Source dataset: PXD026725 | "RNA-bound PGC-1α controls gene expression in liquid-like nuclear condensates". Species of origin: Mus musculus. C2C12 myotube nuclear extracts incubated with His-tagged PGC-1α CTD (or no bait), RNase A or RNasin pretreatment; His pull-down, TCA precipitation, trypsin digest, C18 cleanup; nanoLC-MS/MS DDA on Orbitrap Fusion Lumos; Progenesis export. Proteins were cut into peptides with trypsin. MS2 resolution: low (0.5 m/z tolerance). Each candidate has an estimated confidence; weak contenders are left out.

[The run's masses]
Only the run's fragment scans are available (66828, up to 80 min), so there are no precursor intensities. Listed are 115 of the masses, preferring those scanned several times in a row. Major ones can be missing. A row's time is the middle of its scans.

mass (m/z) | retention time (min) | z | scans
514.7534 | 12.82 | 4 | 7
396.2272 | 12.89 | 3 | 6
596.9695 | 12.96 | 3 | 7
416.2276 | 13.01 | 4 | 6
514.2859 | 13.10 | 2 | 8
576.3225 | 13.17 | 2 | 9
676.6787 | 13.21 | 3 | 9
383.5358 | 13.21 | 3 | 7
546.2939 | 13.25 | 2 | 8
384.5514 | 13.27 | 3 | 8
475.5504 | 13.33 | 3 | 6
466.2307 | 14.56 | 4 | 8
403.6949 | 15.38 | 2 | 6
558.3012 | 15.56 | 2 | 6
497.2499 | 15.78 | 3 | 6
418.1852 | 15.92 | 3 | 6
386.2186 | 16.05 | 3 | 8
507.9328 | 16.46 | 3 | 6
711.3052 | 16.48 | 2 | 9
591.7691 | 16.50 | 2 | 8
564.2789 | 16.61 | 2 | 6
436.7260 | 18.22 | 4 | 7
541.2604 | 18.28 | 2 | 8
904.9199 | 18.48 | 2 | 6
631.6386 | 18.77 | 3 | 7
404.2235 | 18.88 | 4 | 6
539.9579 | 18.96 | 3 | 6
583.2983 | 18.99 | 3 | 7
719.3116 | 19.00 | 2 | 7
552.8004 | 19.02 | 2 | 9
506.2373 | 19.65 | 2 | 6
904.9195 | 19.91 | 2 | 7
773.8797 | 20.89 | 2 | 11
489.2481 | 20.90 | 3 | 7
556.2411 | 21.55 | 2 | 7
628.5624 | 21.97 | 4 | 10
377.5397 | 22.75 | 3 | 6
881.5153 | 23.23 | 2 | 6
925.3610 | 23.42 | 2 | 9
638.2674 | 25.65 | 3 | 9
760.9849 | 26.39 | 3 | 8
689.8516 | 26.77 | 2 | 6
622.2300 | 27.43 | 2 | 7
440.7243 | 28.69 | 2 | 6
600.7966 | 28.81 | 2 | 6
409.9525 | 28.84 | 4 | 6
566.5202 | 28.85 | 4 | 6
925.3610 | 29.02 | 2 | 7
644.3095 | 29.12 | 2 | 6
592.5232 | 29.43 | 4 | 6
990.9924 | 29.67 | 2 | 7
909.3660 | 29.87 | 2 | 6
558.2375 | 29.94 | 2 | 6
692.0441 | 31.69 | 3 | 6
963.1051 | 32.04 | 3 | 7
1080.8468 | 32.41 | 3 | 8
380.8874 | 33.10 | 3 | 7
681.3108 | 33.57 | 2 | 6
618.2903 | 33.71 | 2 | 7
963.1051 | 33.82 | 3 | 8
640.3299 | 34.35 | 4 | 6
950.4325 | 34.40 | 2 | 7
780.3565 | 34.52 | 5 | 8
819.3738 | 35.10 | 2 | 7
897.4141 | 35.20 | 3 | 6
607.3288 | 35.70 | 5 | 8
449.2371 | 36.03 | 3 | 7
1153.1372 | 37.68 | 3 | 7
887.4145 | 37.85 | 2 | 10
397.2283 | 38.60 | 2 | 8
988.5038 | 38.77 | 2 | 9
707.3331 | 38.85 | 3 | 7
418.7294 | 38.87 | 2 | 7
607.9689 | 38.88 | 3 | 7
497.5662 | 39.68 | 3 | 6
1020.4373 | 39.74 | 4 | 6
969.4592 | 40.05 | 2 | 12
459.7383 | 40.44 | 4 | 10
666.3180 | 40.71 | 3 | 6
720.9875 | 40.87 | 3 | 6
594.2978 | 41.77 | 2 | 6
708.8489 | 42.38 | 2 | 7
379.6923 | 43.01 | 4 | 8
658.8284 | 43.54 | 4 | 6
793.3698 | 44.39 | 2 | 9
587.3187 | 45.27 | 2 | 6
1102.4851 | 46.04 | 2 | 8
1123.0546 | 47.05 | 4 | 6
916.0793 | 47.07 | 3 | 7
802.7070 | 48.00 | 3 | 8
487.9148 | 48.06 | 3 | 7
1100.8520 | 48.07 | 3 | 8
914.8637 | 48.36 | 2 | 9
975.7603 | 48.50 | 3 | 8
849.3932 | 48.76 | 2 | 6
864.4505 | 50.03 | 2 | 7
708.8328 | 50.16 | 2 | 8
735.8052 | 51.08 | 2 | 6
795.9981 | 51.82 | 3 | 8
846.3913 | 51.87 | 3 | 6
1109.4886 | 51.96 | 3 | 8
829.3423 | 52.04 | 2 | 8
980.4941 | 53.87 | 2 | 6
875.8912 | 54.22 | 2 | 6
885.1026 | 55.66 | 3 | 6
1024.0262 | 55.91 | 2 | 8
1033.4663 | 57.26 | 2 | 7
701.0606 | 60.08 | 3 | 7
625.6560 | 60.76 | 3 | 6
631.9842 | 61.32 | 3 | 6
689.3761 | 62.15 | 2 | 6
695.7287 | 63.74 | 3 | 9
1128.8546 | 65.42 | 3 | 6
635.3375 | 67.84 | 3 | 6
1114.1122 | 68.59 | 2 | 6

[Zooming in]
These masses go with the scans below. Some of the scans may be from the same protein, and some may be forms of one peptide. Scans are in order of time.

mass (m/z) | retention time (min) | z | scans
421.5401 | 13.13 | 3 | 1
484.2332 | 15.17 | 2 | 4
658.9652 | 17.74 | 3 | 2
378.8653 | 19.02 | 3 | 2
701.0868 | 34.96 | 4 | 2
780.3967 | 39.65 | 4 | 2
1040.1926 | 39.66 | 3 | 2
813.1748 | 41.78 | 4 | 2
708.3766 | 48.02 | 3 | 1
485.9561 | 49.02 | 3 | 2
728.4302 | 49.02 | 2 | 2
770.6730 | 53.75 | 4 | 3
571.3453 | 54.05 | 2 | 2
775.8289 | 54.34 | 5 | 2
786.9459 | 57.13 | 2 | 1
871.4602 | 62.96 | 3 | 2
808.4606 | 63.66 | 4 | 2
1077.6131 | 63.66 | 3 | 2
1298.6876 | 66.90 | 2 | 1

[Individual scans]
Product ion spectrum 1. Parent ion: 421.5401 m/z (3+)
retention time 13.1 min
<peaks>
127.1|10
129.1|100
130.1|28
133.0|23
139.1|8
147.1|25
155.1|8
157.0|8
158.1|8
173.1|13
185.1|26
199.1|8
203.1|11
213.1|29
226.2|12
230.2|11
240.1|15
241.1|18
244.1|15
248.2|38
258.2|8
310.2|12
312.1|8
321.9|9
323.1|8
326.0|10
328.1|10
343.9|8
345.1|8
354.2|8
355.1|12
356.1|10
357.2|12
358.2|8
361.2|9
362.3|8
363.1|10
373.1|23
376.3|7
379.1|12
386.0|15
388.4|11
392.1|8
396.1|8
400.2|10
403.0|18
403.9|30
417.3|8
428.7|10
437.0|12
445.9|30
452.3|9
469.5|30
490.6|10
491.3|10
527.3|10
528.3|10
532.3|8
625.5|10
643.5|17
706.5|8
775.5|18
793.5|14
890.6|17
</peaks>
Best candidate: C[Carbamidomethyl]PDPSSKKDTK (confidence 99%)
Ions assigned:
ion	m/z
y1	147.1
y2	248.2
y3	363.1
y4	491.3
y5++	310.2
y6	706.5
y6++	354.2
y7	793.5
y8	890.6
y8++	445.9
b2	258.2
b3	373.1
y1-H2O	129.1
b2-H2O	240.1
b3-H2O	355.1
a1	133.0

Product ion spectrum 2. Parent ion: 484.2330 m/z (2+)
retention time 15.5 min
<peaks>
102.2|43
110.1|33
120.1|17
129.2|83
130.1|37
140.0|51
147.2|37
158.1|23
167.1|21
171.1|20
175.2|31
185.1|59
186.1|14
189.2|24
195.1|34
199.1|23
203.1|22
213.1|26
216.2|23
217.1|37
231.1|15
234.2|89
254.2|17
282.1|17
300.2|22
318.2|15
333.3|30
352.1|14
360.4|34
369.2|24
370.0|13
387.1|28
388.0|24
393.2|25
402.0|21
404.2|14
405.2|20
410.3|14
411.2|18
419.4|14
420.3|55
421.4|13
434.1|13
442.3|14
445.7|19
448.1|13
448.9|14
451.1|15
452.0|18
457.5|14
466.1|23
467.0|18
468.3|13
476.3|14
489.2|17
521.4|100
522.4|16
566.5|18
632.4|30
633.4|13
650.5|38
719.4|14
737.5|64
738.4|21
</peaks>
Best candidate: ETSETSVSK (confidence 99%)
Ions assigned:
ion	m/z
y1	147.2
y2	234.2
y3	333.3
y4	420.3
y5	521.4
y6	650.5
y7	737.5
b2	231.1
b3	318.2
y1-H2O	129.2
y2-H2O	216.2
y6-H2O	632.4
y7-H2O	719.4
b2-H2O	213.1
b3-H2O	300.2
a1	102.2
a2	203.1
y4 13C	421.4
y5 13C	522.4
y7 13C	738.4

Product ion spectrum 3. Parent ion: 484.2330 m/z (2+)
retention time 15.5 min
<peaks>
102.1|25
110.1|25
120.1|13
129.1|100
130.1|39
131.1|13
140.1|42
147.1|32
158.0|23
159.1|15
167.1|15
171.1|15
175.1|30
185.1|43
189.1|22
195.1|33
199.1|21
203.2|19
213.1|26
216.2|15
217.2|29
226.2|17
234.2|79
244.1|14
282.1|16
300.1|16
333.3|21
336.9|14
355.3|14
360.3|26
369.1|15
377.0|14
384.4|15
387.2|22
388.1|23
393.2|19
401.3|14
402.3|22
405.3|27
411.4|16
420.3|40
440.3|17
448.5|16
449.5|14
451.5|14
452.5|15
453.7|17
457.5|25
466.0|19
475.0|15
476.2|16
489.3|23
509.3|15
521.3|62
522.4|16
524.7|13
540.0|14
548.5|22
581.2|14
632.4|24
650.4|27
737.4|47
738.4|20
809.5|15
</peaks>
Same precursor as scan 2 and at about the same time. Shared peaks include that scan's y1, y2, y3, y4, y5, y6 and y7.
Best candidate: ETSETSVSK (confidence 99%)
Ions assigned:
ion	m/z
y1	147.1
y2	234.2
y3	333.3
y4	420.3
y5	521.3
y6	650.4
y7	737.4
y1-H2O	129.1
y2-H2O	216.2
y2-NH3	217.2
y4-H2O	402.3
y6-H2O	632.4
b2-H2O	213.1
b3-H2O	300.1
a1	102.1
a2	203.2
y5 13C	522.4
y7 13C	738.4

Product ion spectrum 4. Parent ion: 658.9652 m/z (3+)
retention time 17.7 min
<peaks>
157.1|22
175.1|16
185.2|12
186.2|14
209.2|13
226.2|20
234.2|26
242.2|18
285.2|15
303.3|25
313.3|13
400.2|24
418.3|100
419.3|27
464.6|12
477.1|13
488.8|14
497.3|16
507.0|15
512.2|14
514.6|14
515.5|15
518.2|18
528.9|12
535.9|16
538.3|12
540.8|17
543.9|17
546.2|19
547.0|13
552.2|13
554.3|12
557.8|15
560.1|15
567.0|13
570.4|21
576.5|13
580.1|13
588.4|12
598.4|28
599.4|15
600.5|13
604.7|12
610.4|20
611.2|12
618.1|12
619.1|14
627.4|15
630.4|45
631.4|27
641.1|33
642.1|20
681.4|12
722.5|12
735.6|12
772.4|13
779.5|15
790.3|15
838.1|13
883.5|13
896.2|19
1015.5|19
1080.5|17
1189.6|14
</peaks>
Best candidate: SPGANSNSASSPKC[Carbamidomethyl]PDPSSK (confidence 99%)
Ions assigned:
ion	m/z
y2	234.2
y4	418.3
y6	630.4
y7	790.3
y9	1015.5
y11	1189.6
y18++	896.2
b2	185.2
b3	242.2
b4	313.3
b16++	779.5
y7-H2O	772.4
a4	285.2
a2 or b4++	157.1
y4 13C	419.3

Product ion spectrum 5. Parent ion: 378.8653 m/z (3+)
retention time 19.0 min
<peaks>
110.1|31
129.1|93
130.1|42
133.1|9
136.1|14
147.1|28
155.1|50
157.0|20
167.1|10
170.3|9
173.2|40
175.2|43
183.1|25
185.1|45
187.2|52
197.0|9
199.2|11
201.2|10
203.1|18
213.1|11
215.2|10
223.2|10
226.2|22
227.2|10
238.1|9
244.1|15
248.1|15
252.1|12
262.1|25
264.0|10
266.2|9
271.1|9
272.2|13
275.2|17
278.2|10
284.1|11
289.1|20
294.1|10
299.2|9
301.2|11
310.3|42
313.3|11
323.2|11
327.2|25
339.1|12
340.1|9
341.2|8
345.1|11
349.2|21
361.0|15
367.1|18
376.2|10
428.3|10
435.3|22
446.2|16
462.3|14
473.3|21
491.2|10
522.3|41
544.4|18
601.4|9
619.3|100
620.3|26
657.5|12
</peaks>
Best candidate: EATTIPSC[Carbamidomethyl]KK (confidence 99%)
Ions assigned:
ion	m/z
y1	147.1
y2	275.2
y3	435.3
y4	522.3
y5	619.3
y5++	310.3
b2	201.2
y1-H2O	129.1
b2-H2O	183.1
b3-H2O	284.1
a2	173.2
y5 13C	620.3

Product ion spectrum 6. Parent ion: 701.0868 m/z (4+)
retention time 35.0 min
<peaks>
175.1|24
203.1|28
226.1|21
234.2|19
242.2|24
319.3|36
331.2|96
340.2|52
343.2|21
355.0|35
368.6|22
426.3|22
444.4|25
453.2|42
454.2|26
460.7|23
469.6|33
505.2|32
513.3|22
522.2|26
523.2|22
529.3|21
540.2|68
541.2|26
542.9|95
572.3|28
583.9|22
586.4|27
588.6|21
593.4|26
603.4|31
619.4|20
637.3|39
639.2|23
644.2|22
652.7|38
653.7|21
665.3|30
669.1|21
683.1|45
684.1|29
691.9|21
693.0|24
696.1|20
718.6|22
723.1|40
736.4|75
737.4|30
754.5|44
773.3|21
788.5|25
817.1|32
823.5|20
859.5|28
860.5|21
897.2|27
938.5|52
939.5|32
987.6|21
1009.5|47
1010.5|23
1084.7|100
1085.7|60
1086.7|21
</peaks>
Best candidate: DSHISPVSDAC[Carbamidomethyl]STGTTTPQASEKLPSK (confidence 99%)
Ions assigned:
ion	m/z
y2	234.2
y3	331.2
y4	444.4
y5	572.3
y7	788.5
y9	987.6
y10	1084.7
y10++	542.9
y11++	593.4
y14++	723.1
y16++	817.1
y17++	897.2
b2	203.1
b3	340.2
b4	453.2
b5	540.2
b6	637.3
b6++	319.3
b7	736.4
b8	823.5
b9	938.5
b10	1009.5
y4-H2O	426.3
b5-H2O	522.2
b6-H2O	619.4
a2	175.1
y8 or b17++	859.5
b5 13C	541.2
b7 13C	737.4
b9 13C	939.5
b10 13C	1010.5
y10 13C	1085.7

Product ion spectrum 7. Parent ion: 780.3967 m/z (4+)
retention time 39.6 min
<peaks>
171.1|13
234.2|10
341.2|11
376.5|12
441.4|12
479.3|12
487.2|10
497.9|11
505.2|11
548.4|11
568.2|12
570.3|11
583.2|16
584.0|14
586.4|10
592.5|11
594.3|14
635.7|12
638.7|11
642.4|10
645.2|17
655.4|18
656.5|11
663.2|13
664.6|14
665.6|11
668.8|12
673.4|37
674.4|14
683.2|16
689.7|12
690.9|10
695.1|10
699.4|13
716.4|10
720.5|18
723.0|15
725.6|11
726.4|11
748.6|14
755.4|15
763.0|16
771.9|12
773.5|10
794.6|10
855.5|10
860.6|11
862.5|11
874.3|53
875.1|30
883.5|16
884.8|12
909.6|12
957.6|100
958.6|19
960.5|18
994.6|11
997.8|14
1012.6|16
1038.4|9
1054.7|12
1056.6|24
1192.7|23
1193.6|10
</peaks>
Best candidate: KAAATETPIETSTAPSLEGAPKETSETSVSK (confidence 90%)
Ions assigned:
ion	m/z
y2	234.2
y11	1192.7
y14++	725.6
y17++	874.3
y17+++	583.2
y18++	909.6
y30+++	997.8
b7	673.4
b9	883.5
b7-H2O	655.4
y10++ or b11-H2O++	548.4
b10-H2O or y20-H2O++	994.6
b10 or b21++	1012.6
b7 13C	674.4
y11 13C	1193.6

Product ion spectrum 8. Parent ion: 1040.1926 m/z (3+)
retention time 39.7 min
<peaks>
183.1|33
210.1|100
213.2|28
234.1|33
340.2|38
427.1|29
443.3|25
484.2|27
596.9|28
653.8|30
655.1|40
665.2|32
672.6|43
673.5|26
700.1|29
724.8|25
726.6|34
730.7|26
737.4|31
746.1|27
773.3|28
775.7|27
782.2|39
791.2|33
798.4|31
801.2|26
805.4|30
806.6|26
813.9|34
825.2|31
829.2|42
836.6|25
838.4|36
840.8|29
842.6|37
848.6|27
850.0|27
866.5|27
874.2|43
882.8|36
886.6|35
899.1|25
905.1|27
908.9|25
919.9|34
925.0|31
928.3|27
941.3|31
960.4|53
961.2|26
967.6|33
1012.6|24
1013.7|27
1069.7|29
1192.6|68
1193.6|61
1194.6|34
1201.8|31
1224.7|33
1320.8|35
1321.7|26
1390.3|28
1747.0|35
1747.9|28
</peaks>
The same neutral mass as scan 7, at another charge and at about the same time. Shared peaks include scan 7's y2, y11 and y17++.
Best candidate: KAAATETPIETSTAPSLEGAPKETSETSVSK (confidence 90%)
Ions assigned:
ion	m/z
y2	234.1
y7	737.4
y8	838.4
y9	967.6
y9++	484.2
y11	1192.6
y11++	596.9
y13	1320.8
y15++	782.2
y16++	825.2
y17	1747.0
y17++	874.2
y19++	960.4
y22+++	746.1
y25+++	850.0
b5	443.3
b9-NH3	866.5
b15-H2O++	726.6
b10 or b21++	1012.6
y11 13C	1193.6
y13 13C	1321.7
y17 13C	1747.9

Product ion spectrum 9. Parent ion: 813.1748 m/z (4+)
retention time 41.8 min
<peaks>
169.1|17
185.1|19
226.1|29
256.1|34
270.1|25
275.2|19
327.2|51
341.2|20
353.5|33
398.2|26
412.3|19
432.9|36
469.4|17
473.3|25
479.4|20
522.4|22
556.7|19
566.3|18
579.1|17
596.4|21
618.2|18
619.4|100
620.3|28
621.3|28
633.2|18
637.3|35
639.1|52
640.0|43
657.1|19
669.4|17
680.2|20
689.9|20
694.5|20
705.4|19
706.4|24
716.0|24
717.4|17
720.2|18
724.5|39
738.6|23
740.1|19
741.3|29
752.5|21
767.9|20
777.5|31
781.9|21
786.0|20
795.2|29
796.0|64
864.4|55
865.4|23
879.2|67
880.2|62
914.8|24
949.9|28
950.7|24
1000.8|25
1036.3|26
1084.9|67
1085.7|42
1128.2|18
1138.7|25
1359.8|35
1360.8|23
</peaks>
Against scan 5, the neutral mass is about 2115.10 Da heavier. Shared peaks include scan 5's y2, y4 and y5.
Best candidate: SPAAPAAASASLSPATAAPQTAPKEATTIPSC[Carbamidomethyl]KK (confidence 98%)
Ions assigned:
ion	m/z
y2	275.2
y4	522.4
y5	619.4
y12	1359.8
y13++	716.0
y16++	879.2
y17++	914.8
y18++	949.9
y19++	1000.8
y20++	1036.3
y21++	1084.9
y22++	1128.2
y22+++	752.5
b2	185.1
b3	256.1
b4	327.2
b7	566.3
b8	637.3
b9	724.5
b19++	796.0
b9-H2O	706.4
b11-H2O	864.4
b18-H2O++	738.6
y5 13C	620.3
b11-H2O 13C	865.4
y12 13C	1360.8

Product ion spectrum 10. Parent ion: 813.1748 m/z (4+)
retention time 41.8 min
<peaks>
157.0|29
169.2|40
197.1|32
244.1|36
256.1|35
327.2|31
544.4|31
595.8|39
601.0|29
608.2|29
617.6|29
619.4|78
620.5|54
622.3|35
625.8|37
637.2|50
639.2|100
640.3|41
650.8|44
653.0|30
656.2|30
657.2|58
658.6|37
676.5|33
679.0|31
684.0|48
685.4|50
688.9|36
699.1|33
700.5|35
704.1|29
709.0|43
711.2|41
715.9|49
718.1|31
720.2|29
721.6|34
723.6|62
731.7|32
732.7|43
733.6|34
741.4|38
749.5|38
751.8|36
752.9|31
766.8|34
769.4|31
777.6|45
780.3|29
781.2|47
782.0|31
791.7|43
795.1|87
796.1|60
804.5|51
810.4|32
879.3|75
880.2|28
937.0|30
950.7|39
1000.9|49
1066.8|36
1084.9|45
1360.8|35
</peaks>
The same precursor as scan 9 and at about the same time. Recurring here: scan 9's b3, b4, b8, y5, y19++ and y21++.
Best candidate: SPAAPAAASASLSPATAAPQTAPKEATTIPSC[Carbamidomethyl]KK (confidence 90%)
Ions assigned:
ion	m/z
y5	619.4
y19++	1000.9
y21++	1084.9
y21+++	723.6
b3	256.1
b4	327.2
b8	637.2
a2	157.0

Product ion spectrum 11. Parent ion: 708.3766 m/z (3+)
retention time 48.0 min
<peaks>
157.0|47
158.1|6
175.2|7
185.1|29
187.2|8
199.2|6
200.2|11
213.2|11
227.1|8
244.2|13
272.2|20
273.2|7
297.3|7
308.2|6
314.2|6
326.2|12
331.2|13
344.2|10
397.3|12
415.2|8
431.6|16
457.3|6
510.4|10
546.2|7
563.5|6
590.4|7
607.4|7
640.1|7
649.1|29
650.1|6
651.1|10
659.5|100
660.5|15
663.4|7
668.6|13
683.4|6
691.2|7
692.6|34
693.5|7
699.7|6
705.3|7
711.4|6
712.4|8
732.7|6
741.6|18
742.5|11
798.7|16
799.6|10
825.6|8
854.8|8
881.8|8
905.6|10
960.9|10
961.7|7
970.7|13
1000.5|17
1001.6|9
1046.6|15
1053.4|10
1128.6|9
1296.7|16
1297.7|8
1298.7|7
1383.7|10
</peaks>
Best candidate: AIETLLVSPAKGSDC[Carbamidomethyl]LHSPK (confidence 99%)
Ions assigned:
ion	m/z
y2	244.2
y3	331.2
y9	1000.5
y10	1128.6
y12	1296.7
y12++	649.1
y13	1383.7
y13++	692.6
y15++	798.7
y17++	905.6
b2	185.1
b4	415.2
b19+++	659.5
y2-NH3	227.1
b4-H2O	397.3
b5-H2O	510.4
a2	157.0
y9 13C	1001.6
y12 13C	1297.7

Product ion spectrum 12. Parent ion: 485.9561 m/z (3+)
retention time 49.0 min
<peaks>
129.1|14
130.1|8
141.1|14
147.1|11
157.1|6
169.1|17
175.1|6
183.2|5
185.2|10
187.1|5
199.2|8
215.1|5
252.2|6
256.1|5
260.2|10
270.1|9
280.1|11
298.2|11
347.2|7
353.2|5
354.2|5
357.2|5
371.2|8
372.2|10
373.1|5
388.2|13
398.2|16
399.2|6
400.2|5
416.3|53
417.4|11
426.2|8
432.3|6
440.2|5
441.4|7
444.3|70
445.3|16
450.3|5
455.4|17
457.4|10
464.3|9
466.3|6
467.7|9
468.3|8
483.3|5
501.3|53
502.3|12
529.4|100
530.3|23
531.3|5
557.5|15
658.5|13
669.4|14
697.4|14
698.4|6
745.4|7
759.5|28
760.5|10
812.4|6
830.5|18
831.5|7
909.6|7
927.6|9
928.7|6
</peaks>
Best candidate: RASTLPATTLPSLK (confidence 99%)
Ions assigned:
ion	m/z
y1	147.1
y2	260.2
y3	347.2
y4	444.3
y5	557.5
y6	658.5
y7	759.5
y8	830.5
y9	927.6
y9++	464.3
b4	416.3
b5	529.4
b7	697.4
b9++	450.3
y4-H2O	426.2
y9-H2O	909.6
y9-H2O++	455.4
b3-NH3	298.2
b4-H2O	398.2
b9-H2O++	441.4
a5	501.3
y1-H2O or a1	129.1
b4 13C	417.4
y4 13C	445.3
b5 13C	530.3
b7 13C	698.4
y7 13C	760.5
y8 13C	831.5
y9 13C	928.7

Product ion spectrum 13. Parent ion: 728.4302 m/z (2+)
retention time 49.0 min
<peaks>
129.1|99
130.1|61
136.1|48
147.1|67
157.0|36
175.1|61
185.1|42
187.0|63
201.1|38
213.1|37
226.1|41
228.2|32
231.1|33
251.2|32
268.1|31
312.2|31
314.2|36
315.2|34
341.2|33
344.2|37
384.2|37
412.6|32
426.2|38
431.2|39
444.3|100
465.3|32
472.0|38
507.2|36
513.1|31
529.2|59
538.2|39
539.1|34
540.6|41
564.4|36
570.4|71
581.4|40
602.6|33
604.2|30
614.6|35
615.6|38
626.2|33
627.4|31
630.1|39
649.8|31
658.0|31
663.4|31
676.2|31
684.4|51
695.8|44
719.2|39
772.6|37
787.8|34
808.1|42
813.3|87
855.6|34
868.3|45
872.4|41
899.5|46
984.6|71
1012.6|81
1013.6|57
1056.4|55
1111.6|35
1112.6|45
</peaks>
Same neutral mass as scan 12, in a different charge state and at about the same time. Recurring here: scan 12's b5, y1 and y4.
Best candidate: RASTLPATTLPSLK (confidence 99%)
Ions assigned:
ion	m/z
y1	147.1
y4	444.3
b2	228.2
b5	529.2
b9	899.5
b10	1012.6
a1 or y1-H2O	129.1
precursor-H2O++	719.2
b10 13C	1013.6

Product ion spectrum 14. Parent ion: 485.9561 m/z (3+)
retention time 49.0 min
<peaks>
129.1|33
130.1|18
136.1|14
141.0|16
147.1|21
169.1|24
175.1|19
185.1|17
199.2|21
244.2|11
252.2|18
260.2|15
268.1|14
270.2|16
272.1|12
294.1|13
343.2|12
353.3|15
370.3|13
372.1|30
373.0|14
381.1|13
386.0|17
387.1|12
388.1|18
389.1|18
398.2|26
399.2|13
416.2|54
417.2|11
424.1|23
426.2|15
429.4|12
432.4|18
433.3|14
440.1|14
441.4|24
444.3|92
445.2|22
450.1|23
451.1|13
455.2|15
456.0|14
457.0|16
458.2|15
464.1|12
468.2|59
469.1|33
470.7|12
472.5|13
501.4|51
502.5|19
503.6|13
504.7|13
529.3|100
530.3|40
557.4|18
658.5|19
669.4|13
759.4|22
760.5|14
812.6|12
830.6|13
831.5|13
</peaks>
Same precursor as scan 12 and at about the same time. Shared peaks include scan 12's b5, y1, y2, y4, y5, y6, y7 and y8.
Best candidate: RASTLPATTLPSLK (confidence 99%)
Ions assigned:
ion	m/z
y1	147.1
y2	260.2
y4	444.3
y5	557.4
y6	658.5
y7	759.4
y8	830.6
b4	416.2
b5	529.3
a1 or y1-H2O	129.1
b4 13C	417.2
y4 13C	445.2
b5 13C	530.3
y7 13C	760.5

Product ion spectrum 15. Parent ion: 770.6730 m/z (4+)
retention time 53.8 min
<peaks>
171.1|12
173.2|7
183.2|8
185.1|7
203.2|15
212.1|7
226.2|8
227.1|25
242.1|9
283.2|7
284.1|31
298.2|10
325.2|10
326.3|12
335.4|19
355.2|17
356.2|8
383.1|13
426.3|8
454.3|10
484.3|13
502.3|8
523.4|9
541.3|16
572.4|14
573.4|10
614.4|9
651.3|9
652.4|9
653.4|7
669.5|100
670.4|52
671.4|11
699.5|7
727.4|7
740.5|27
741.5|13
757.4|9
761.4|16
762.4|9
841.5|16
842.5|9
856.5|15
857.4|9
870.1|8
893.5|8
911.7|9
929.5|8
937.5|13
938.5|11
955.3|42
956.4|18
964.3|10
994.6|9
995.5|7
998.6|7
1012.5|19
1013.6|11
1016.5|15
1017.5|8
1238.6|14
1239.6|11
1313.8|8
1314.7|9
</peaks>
Best candidate: TSAPKEFPASPSIKPVTTSLAQTAPPSLQK (confidence 90%)
Ions assigned:
ion	m/z
y5	572.4
y6	669.5
y6++	335.4
y7	740.5
y8	841.5
b6	614.4
b7	761.4
b9	929.5
b10	1016.5
b13	1313.8
b17++	870.1
b19++	964.3
b2-H2O	171.1
b3-H2O	242.1
b10-H2O	998.6
b18-H2O++	911.7
b19-H2O++	955.3
y6 13C	670.4
y7 13C	741.5
b7 13C	762.4
y8 13C	842.5
b10 13C	1017.5

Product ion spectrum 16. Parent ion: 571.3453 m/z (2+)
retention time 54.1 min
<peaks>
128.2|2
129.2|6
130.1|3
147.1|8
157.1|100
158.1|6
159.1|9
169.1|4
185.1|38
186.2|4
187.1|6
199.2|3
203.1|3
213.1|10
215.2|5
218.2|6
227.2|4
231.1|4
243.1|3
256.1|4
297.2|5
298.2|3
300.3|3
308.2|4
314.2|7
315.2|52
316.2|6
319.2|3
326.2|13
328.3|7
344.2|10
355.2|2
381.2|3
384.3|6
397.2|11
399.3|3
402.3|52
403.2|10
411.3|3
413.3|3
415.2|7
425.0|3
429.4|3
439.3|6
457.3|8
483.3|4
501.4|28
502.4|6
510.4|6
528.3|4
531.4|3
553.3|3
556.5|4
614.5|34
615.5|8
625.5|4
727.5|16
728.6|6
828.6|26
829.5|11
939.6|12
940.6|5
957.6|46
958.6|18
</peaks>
Against scan 11, the neutral mass is about 981.43 Da lighter. Recurring here: that scan's b2 and b4. Moved by the same mass: scan 11's y10 to 147.1 (y1 here), y12 to 315.2 (y3 here), y13 to 402.3 (y4 here).
Best candidate: AIETLLVSPAK (confidence 99%)
Ions assigned:
ion	m/z
y1	147.1
y2	218.2
y3	315.2
y4	402.3
y5	501.4
y6	614.5
y7	727.5
y8	828.6
y9	957.6
b2	185.1
b3	314.2
b4	415.2
b5	528.3
y1-H2O	129.2
y4-H2O	384.3
y5-H2O	483.3
y9-H2O	939.6
b4-H2O	397.2
b5-H2O	510.4
a2	157.1
y4 13C	403.2
y5 13C	502.4
y6 13C	615.5
y7 13C	728.6
y8 13C	829.5
y9 13C	958.6

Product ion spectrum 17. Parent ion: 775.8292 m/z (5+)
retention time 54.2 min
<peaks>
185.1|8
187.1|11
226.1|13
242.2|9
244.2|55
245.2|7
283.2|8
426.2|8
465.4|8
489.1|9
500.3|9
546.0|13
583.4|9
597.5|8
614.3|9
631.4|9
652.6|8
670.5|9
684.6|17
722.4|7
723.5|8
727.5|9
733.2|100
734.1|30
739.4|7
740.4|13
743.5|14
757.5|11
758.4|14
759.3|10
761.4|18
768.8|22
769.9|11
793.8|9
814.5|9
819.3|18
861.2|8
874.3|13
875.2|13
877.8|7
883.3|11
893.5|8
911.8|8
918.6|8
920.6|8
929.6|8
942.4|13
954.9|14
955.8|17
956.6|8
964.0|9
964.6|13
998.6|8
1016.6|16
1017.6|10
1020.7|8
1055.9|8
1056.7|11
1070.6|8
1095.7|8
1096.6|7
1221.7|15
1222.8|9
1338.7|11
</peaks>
Relative to scan 15, this peptide measures about 795.45 Da heavier. The peaks in common include that scan's b6, b7, b9, b10 and b19++. Shifted by that mass, divided by the ion's charge: that scan's y6++ to 733.2 (y14++ here).
Best candidate: TSAPKEFPASPSIKPVTTSLAQTAPPSLQKAPSTTIPK (confidence 99%)
Ions assigned:
ion	m/z
y2	244.2
y7	743.5
y8	814.5
y10	1070.6
y13++	684.6
y14++	733.2
y17++	883.3
y18++	918.6
b6	614.3
b7	761.4
b9	929.6
b9++	465.4
b10	1016.6
b18++	920.6
b19++	964.0
b20++	1020.7
y2-H2O	226.1
b3-H2O	242.2
b10-H2O	998.6
b11-H2O	1095.7
y16++ or b16++	819.3
y26++ or b27-NH3++	1338.7
b10 13C	1017.6

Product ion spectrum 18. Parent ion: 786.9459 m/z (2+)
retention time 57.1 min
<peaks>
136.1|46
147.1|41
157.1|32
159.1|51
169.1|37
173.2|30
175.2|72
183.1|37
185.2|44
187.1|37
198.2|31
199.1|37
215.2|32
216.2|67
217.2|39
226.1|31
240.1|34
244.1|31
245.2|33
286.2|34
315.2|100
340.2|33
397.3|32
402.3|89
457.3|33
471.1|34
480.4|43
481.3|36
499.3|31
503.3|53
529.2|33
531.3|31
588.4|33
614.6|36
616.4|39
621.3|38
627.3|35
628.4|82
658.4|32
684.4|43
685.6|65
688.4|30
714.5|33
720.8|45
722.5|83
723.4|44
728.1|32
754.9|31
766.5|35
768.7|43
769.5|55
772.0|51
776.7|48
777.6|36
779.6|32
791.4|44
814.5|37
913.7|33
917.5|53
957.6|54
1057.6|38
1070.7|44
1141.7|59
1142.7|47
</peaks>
Against scan 16, this peptide measures about 431.20 Da heavier. Recurring here: that scan's y1, y3, y4 and y9. Shifted by that mass: that scan's b2 to 616.4 (b6 here).
Best candidate: DTSKAIETLLVSPAK (confidence 99%)
Ions assigned:
ion	m/z
y1	147.1
y3	315.2
y4	402.3
y9	957.6
y10	1070.7
y11	1141.7
b5	503.3
b6	616.4
b2-H2O	199.1
b3-H2O	286.2
y11 13C	1142.7

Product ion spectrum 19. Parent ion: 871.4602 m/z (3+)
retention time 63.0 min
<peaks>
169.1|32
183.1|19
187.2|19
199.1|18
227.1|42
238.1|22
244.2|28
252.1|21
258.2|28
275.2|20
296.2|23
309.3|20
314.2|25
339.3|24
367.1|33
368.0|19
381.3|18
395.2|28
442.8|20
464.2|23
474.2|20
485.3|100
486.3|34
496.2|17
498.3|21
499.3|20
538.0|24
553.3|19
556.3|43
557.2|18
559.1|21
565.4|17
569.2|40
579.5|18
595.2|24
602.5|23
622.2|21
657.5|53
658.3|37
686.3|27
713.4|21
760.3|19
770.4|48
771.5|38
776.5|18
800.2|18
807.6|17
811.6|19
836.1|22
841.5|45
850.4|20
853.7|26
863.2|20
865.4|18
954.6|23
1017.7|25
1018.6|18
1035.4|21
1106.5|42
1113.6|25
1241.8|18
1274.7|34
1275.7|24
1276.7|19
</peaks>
Best candidate: GPTAFTEM[Oxidation]LAAPAPESALAITAPIQK (confidence 99%)
Ions assigned:
ion	m/z
y2	275.2
y4	485.3
y5	556.3
y6	657.5
y7	770.4
y8	841.5
y9	954.6
y12	1241.8
b5	474.2
b10	1035.4
b11	1106.5
b13	1274.7
y2-NH3	258.2
b3-H2O	238.1
b14++ or b7-H2O	686.3
y4 13C	486.3
y5 13C	557.2
b13 13C	1275.7

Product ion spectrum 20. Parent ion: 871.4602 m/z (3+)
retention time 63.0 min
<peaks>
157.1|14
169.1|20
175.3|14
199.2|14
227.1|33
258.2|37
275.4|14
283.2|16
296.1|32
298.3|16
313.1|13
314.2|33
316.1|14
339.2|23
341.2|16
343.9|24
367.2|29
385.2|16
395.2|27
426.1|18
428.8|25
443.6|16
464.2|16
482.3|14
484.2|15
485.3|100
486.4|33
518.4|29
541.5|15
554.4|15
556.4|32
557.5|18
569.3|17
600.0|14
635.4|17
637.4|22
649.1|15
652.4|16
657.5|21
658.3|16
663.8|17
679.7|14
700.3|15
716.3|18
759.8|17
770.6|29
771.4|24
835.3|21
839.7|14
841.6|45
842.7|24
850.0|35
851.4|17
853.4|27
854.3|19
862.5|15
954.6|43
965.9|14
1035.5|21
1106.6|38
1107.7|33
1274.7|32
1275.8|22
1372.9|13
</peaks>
Same precursor as scan 19 and at about the same time. The peaks in common include scan 19's b13, y2, y4, y5, y6, y7, y8 and y9.
Best candidate: GPTAFTEM[Oxidation]LAAPAPESALAITAPIQK (confidence 90%)
Ions assigned:
ion	m/z
y2	275.4
y4	485.3
y5	556.4
y6	657.5
y7	770.6
y8	841.6
y9	954.6
b8	851.4
b10	1035.5
b11	1106.6
b13	1274.7
y4 13C	486.4
y8 13C	842.7
b11 13C	1107.7
b13 13C	1275.8

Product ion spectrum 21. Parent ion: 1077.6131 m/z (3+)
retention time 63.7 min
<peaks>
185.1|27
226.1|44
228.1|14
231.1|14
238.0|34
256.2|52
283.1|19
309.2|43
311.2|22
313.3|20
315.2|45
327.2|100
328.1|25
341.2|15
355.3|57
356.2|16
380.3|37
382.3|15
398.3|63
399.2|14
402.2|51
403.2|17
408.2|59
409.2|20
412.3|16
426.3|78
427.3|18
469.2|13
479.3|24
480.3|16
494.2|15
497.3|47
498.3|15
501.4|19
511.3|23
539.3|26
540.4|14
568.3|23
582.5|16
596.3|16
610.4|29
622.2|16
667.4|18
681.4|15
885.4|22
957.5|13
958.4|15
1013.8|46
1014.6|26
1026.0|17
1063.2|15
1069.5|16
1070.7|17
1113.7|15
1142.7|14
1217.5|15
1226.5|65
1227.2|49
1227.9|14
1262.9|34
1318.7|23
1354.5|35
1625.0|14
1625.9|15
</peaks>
Relative to scan 18, the neutral mass is about 1657.94 Da heavier. Recurring here: scan 18's y3, y4, y9 and y10.
Best candidate: GLPSAVALAPQTVPVEKDTSKAIETLLVSPAK (confidence 85%)
Ions assigned:
ion	m/z
y3	315.2
y4	402.2
y5	501.4
y9	957.5
y9++	479.3
y10	1070.7
y19++	1013.8
y20++	1063.2
y21++	1113.7
y23++	1226.5
y25++	1318.7
b4	355.3
b5	426.3
b7	596.3
b5-H2O	408.2
a8	681.4
b4 13C	356.2
y4 13C	403.2
b5-H2O 13C	409.2
b5 13C	427.3

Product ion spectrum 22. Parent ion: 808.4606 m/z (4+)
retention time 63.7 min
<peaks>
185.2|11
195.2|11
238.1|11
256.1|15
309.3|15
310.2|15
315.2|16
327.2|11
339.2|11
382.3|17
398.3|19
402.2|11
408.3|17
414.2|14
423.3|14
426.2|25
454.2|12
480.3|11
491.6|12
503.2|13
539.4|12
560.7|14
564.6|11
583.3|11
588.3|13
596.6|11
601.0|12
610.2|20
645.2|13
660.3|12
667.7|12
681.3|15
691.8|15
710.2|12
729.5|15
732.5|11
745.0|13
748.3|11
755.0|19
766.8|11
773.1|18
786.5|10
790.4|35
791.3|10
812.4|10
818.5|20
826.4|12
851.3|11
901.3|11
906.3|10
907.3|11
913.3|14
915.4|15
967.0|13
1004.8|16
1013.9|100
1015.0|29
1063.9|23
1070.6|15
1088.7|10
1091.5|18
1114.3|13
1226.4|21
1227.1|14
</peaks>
Same neutral mass as scan 21, at another charge and at about the same time. Recurring here: that scan's b5, y3, y4, y10, y19++ and y23++.
Best candidate: GLPSAVALAPQTVPVEKDTSKAIETLLVSPAK (confidence 90%)
Ions assigned:
ion	m/z
y3	315.2
y4	402.2
y10	1070.6
y14++	729.5
y16++	851.3
y17++	915.4
y19++	1013.9
y23++	1226.4
b5	426.2
b5-H2O	408.3
b12-H2O	1088.7

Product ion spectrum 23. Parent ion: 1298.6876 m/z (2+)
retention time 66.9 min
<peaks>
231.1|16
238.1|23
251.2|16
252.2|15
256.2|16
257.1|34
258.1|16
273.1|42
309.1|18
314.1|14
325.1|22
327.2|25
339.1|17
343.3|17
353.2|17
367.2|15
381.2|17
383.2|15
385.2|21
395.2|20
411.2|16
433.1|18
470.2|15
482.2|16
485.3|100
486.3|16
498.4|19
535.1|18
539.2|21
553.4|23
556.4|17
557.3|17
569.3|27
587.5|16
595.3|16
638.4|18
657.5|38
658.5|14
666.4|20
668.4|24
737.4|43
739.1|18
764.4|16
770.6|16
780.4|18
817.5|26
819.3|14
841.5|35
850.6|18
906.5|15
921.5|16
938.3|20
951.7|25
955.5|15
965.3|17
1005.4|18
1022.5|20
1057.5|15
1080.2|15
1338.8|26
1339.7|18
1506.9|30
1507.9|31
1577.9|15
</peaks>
Relative to scan 19, the neutral mass is about 16.00 Da lighter. Shared peaks include that scan's y4, y5, y6, y7 and y8.
Best candidate: GPTAFTEMLAAPAPESALAITAPIQK (confidence 90%)
Ions assigned:
ion	m/z
y4	485.3
y5	556.4
y6	657.5
y7	770.6
y8	841.5
y13	1338.8
y15	1506.9
y16	1577.9
b3	256.2
b4	327.2
y2-H2O	257.1
b3-H2O	238.1
b4-H2O	309.1
y4 13C	486.3
y6 13C	658.5
y13 13C	1339.7
y15 13C	1507.9

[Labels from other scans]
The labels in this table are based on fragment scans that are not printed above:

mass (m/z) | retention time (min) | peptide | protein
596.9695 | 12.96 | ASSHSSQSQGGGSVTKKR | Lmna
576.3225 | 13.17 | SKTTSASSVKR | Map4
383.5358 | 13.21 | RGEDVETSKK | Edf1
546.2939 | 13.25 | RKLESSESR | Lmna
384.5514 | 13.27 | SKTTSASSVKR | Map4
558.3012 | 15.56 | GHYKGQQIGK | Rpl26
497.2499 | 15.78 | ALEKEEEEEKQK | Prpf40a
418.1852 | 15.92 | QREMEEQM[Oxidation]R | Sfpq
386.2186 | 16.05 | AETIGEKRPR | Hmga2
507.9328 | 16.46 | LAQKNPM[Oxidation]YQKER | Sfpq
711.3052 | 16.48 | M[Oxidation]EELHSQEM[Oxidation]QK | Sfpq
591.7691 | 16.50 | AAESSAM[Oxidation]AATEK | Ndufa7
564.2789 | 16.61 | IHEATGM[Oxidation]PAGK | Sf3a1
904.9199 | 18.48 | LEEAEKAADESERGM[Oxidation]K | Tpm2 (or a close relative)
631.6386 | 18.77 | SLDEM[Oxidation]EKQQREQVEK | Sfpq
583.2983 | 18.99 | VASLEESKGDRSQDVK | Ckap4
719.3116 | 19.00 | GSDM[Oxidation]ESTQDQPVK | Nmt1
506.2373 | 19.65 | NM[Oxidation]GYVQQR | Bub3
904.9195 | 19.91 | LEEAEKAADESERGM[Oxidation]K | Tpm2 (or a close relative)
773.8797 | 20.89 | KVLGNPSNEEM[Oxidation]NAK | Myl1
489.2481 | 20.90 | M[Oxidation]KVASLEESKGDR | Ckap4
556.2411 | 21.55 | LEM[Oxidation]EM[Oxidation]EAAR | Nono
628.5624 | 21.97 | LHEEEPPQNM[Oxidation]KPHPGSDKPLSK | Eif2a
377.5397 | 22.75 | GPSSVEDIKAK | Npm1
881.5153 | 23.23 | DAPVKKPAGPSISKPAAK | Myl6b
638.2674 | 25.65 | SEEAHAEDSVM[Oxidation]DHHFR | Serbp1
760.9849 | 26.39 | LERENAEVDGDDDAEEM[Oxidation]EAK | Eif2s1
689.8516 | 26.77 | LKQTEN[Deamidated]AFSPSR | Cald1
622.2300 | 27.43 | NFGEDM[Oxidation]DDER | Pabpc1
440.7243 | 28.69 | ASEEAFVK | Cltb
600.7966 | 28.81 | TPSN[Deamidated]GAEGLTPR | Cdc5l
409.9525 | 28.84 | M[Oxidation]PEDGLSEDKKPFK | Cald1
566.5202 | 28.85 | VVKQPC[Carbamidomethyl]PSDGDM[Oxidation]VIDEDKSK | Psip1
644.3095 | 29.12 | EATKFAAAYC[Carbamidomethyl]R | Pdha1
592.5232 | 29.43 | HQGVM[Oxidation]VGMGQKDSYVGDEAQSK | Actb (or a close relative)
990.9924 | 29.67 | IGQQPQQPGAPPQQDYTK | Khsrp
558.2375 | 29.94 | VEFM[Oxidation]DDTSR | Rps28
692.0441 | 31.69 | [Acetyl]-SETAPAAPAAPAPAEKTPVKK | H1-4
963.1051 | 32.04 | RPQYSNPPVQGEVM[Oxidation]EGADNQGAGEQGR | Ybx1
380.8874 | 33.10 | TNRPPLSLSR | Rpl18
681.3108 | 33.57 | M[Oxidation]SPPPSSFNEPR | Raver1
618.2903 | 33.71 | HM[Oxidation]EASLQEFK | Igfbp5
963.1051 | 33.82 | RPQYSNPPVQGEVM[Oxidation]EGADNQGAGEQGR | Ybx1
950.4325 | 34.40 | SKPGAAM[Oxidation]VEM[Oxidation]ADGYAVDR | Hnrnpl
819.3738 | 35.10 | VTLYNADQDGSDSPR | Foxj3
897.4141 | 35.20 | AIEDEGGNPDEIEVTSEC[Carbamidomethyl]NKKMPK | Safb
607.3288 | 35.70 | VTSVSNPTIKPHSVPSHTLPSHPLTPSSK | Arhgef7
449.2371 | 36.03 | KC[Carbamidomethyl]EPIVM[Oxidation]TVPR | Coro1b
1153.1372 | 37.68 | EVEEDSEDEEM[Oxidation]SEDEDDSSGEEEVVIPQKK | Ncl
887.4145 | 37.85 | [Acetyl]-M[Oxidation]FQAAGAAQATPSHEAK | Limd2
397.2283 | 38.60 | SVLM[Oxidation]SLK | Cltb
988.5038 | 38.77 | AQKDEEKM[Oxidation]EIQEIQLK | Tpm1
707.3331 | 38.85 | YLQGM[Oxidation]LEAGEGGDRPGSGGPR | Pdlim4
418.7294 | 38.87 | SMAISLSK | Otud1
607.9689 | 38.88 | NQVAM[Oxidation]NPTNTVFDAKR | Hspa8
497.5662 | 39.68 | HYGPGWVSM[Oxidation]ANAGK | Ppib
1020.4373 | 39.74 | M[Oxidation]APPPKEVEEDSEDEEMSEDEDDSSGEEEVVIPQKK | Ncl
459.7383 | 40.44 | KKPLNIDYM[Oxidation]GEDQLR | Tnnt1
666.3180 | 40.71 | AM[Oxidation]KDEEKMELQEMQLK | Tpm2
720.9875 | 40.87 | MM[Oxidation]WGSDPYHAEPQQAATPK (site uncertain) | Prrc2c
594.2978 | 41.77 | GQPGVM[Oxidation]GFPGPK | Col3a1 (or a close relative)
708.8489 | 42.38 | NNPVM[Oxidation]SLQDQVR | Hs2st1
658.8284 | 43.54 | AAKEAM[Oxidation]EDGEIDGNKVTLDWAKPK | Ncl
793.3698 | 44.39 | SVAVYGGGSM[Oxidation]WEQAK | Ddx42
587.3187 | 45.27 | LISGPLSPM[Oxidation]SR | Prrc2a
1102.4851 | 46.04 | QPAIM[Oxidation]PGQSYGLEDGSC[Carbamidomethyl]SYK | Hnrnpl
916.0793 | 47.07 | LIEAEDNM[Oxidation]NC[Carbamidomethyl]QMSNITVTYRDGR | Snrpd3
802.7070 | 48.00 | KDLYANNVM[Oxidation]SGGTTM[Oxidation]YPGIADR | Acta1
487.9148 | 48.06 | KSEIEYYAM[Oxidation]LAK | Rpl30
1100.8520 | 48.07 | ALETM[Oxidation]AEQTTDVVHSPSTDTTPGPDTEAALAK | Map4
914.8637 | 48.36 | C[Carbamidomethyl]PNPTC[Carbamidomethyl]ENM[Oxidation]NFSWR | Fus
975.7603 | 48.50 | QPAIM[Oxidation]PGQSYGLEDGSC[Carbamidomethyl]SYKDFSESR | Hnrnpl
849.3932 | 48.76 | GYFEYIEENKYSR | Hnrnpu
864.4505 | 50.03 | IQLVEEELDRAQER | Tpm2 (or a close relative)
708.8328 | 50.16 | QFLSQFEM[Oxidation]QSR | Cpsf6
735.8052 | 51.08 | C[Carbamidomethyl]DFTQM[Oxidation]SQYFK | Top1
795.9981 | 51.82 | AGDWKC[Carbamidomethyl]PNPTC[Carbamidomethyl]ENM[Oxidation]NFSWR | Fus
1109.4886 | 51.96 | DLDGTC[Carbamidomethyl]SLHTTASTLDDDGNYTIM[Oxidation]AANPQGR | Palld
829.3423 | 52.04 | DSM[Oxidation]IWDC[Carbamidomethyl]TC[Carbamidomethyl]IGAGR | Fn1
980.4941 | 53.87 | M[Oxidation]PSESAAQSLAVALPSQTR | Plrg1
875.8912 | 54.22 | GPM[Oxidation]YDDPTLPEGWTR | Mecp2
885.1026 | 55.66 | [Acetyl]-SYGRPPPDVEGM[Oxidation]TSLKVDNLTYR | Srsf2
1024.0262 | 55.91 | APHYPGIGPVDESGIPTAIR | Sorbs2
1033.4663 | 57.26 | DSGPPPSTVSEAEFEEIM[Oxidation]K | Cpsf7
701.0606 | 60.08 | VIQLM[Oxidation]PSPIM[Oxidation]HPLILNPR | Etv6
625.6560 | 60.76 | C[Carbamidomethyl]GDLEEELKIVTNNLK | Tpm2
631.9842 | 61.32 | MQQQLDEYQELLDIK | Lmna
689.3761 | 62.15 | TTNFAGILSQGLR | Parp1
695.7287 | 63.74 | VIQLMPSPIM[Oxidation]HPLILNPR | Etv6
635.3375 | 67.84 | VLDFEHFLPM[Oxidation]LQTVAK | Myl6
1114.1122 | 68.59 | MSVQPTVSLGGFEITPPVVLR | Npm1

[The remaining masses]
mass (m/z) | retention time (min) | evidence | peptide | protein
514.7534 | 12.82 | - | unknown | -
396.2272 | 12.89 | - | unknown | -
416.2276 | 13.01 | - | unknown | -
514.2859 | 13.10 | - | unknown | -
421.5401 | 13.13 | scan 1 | C[Carbamidomethyl]PDPSSKKDTK | Naca
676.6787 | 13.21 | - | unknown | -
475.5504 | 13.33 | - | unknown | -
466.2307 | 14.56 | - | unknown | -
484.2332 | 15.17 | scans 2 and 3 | ETSETSVSK | Naca
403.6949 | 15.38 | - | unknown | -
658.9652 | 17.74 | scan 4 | SPGANSNSASSPKC[Carbamidomethyl]PDPSSK | Naca
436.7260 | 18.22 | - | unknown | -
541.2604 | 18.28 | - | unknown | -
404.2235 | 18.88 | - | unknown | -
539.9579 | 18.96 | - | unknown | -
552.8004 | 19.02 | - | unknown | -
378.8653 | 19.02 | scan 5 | EATTIPSC[Carbamidomethyl]KK | Naca
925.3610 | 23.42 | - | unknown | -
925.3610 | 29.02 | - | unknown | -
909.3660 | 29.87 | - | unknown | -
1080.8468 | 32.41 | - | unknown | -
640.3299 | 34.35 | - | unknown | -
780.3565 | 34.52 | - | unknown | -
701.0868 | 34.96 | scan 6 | DSHISPVSDAC[Carbamidomethyl]STGTTTPQASEKLPSK | Naca
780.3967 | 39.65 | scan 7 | KAAATETPIETSTAPSLEGAPKETSETSVSK | Naca
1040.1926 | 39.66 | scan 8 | KAAATETPIETSTAPSLEGAPKETSETSVSK | Naca
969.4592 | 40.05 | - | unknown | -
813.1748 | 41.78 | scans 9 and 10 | SPAAPAAASASLSPATAAPQTAPKEATTIPSC[Carbamidomethyl]KK | Naca
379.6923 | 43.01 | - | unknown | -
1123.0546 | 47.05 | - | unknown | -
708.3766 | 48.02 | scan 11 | AIETLLVSPAKGSDC[Carbamidomethyl]LHSPK | Naca
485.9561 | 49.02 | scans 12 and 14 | RASTLPATTLPSLK | Naca
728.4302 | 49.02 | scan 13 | RASTLPATTLPSLK | Naca
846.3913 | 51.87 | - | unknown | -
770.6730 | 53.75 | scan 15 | TSAPKEFPASPSIKPVTTSLAQTAPPSLQK | Naca
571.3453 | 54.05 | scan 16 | AIETLLVSPAK | Naca
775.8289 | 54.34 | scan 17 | TSAPKEFPASPSIKPVTTSLAQTAPPSLQKAPSTTIPK | Naca
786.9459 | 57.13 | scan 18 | DTSKAIETLLVSPAK | Naca
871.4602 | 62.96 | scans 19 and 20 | GPTAFTEM[Oxidation]LAAPAPESALAITAPIQK | Naca
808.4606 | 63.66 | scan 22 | GLPSAVALAPQTVPVEKDTSKAIETLLVSPAK | Naca
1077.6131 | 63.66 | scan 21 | GLPSAVALAPQTVPVEKDTSKAIETLLVSPAK | Naca
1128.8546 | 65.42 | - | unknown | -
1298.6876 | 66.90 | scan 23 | GPTAFTEMLAAPAPESALAITAPIQK | Naca

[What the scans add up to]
- Scans 1, 2, 3, 4, 5, 6, 7, 8, 9, 10, 11, 12, 13, 14, 15, 16, 17, 18, 19, 20, 21, 22 and 23: 15 peptides of Nascent polypeptide-associated complex subunit alpha, muscle-specific form (Naca, P70670). These scans cover residues 1595-1632, 1647-1710, 1725-1738, 1753-1779 and 1781-1871 of its 2187 residues.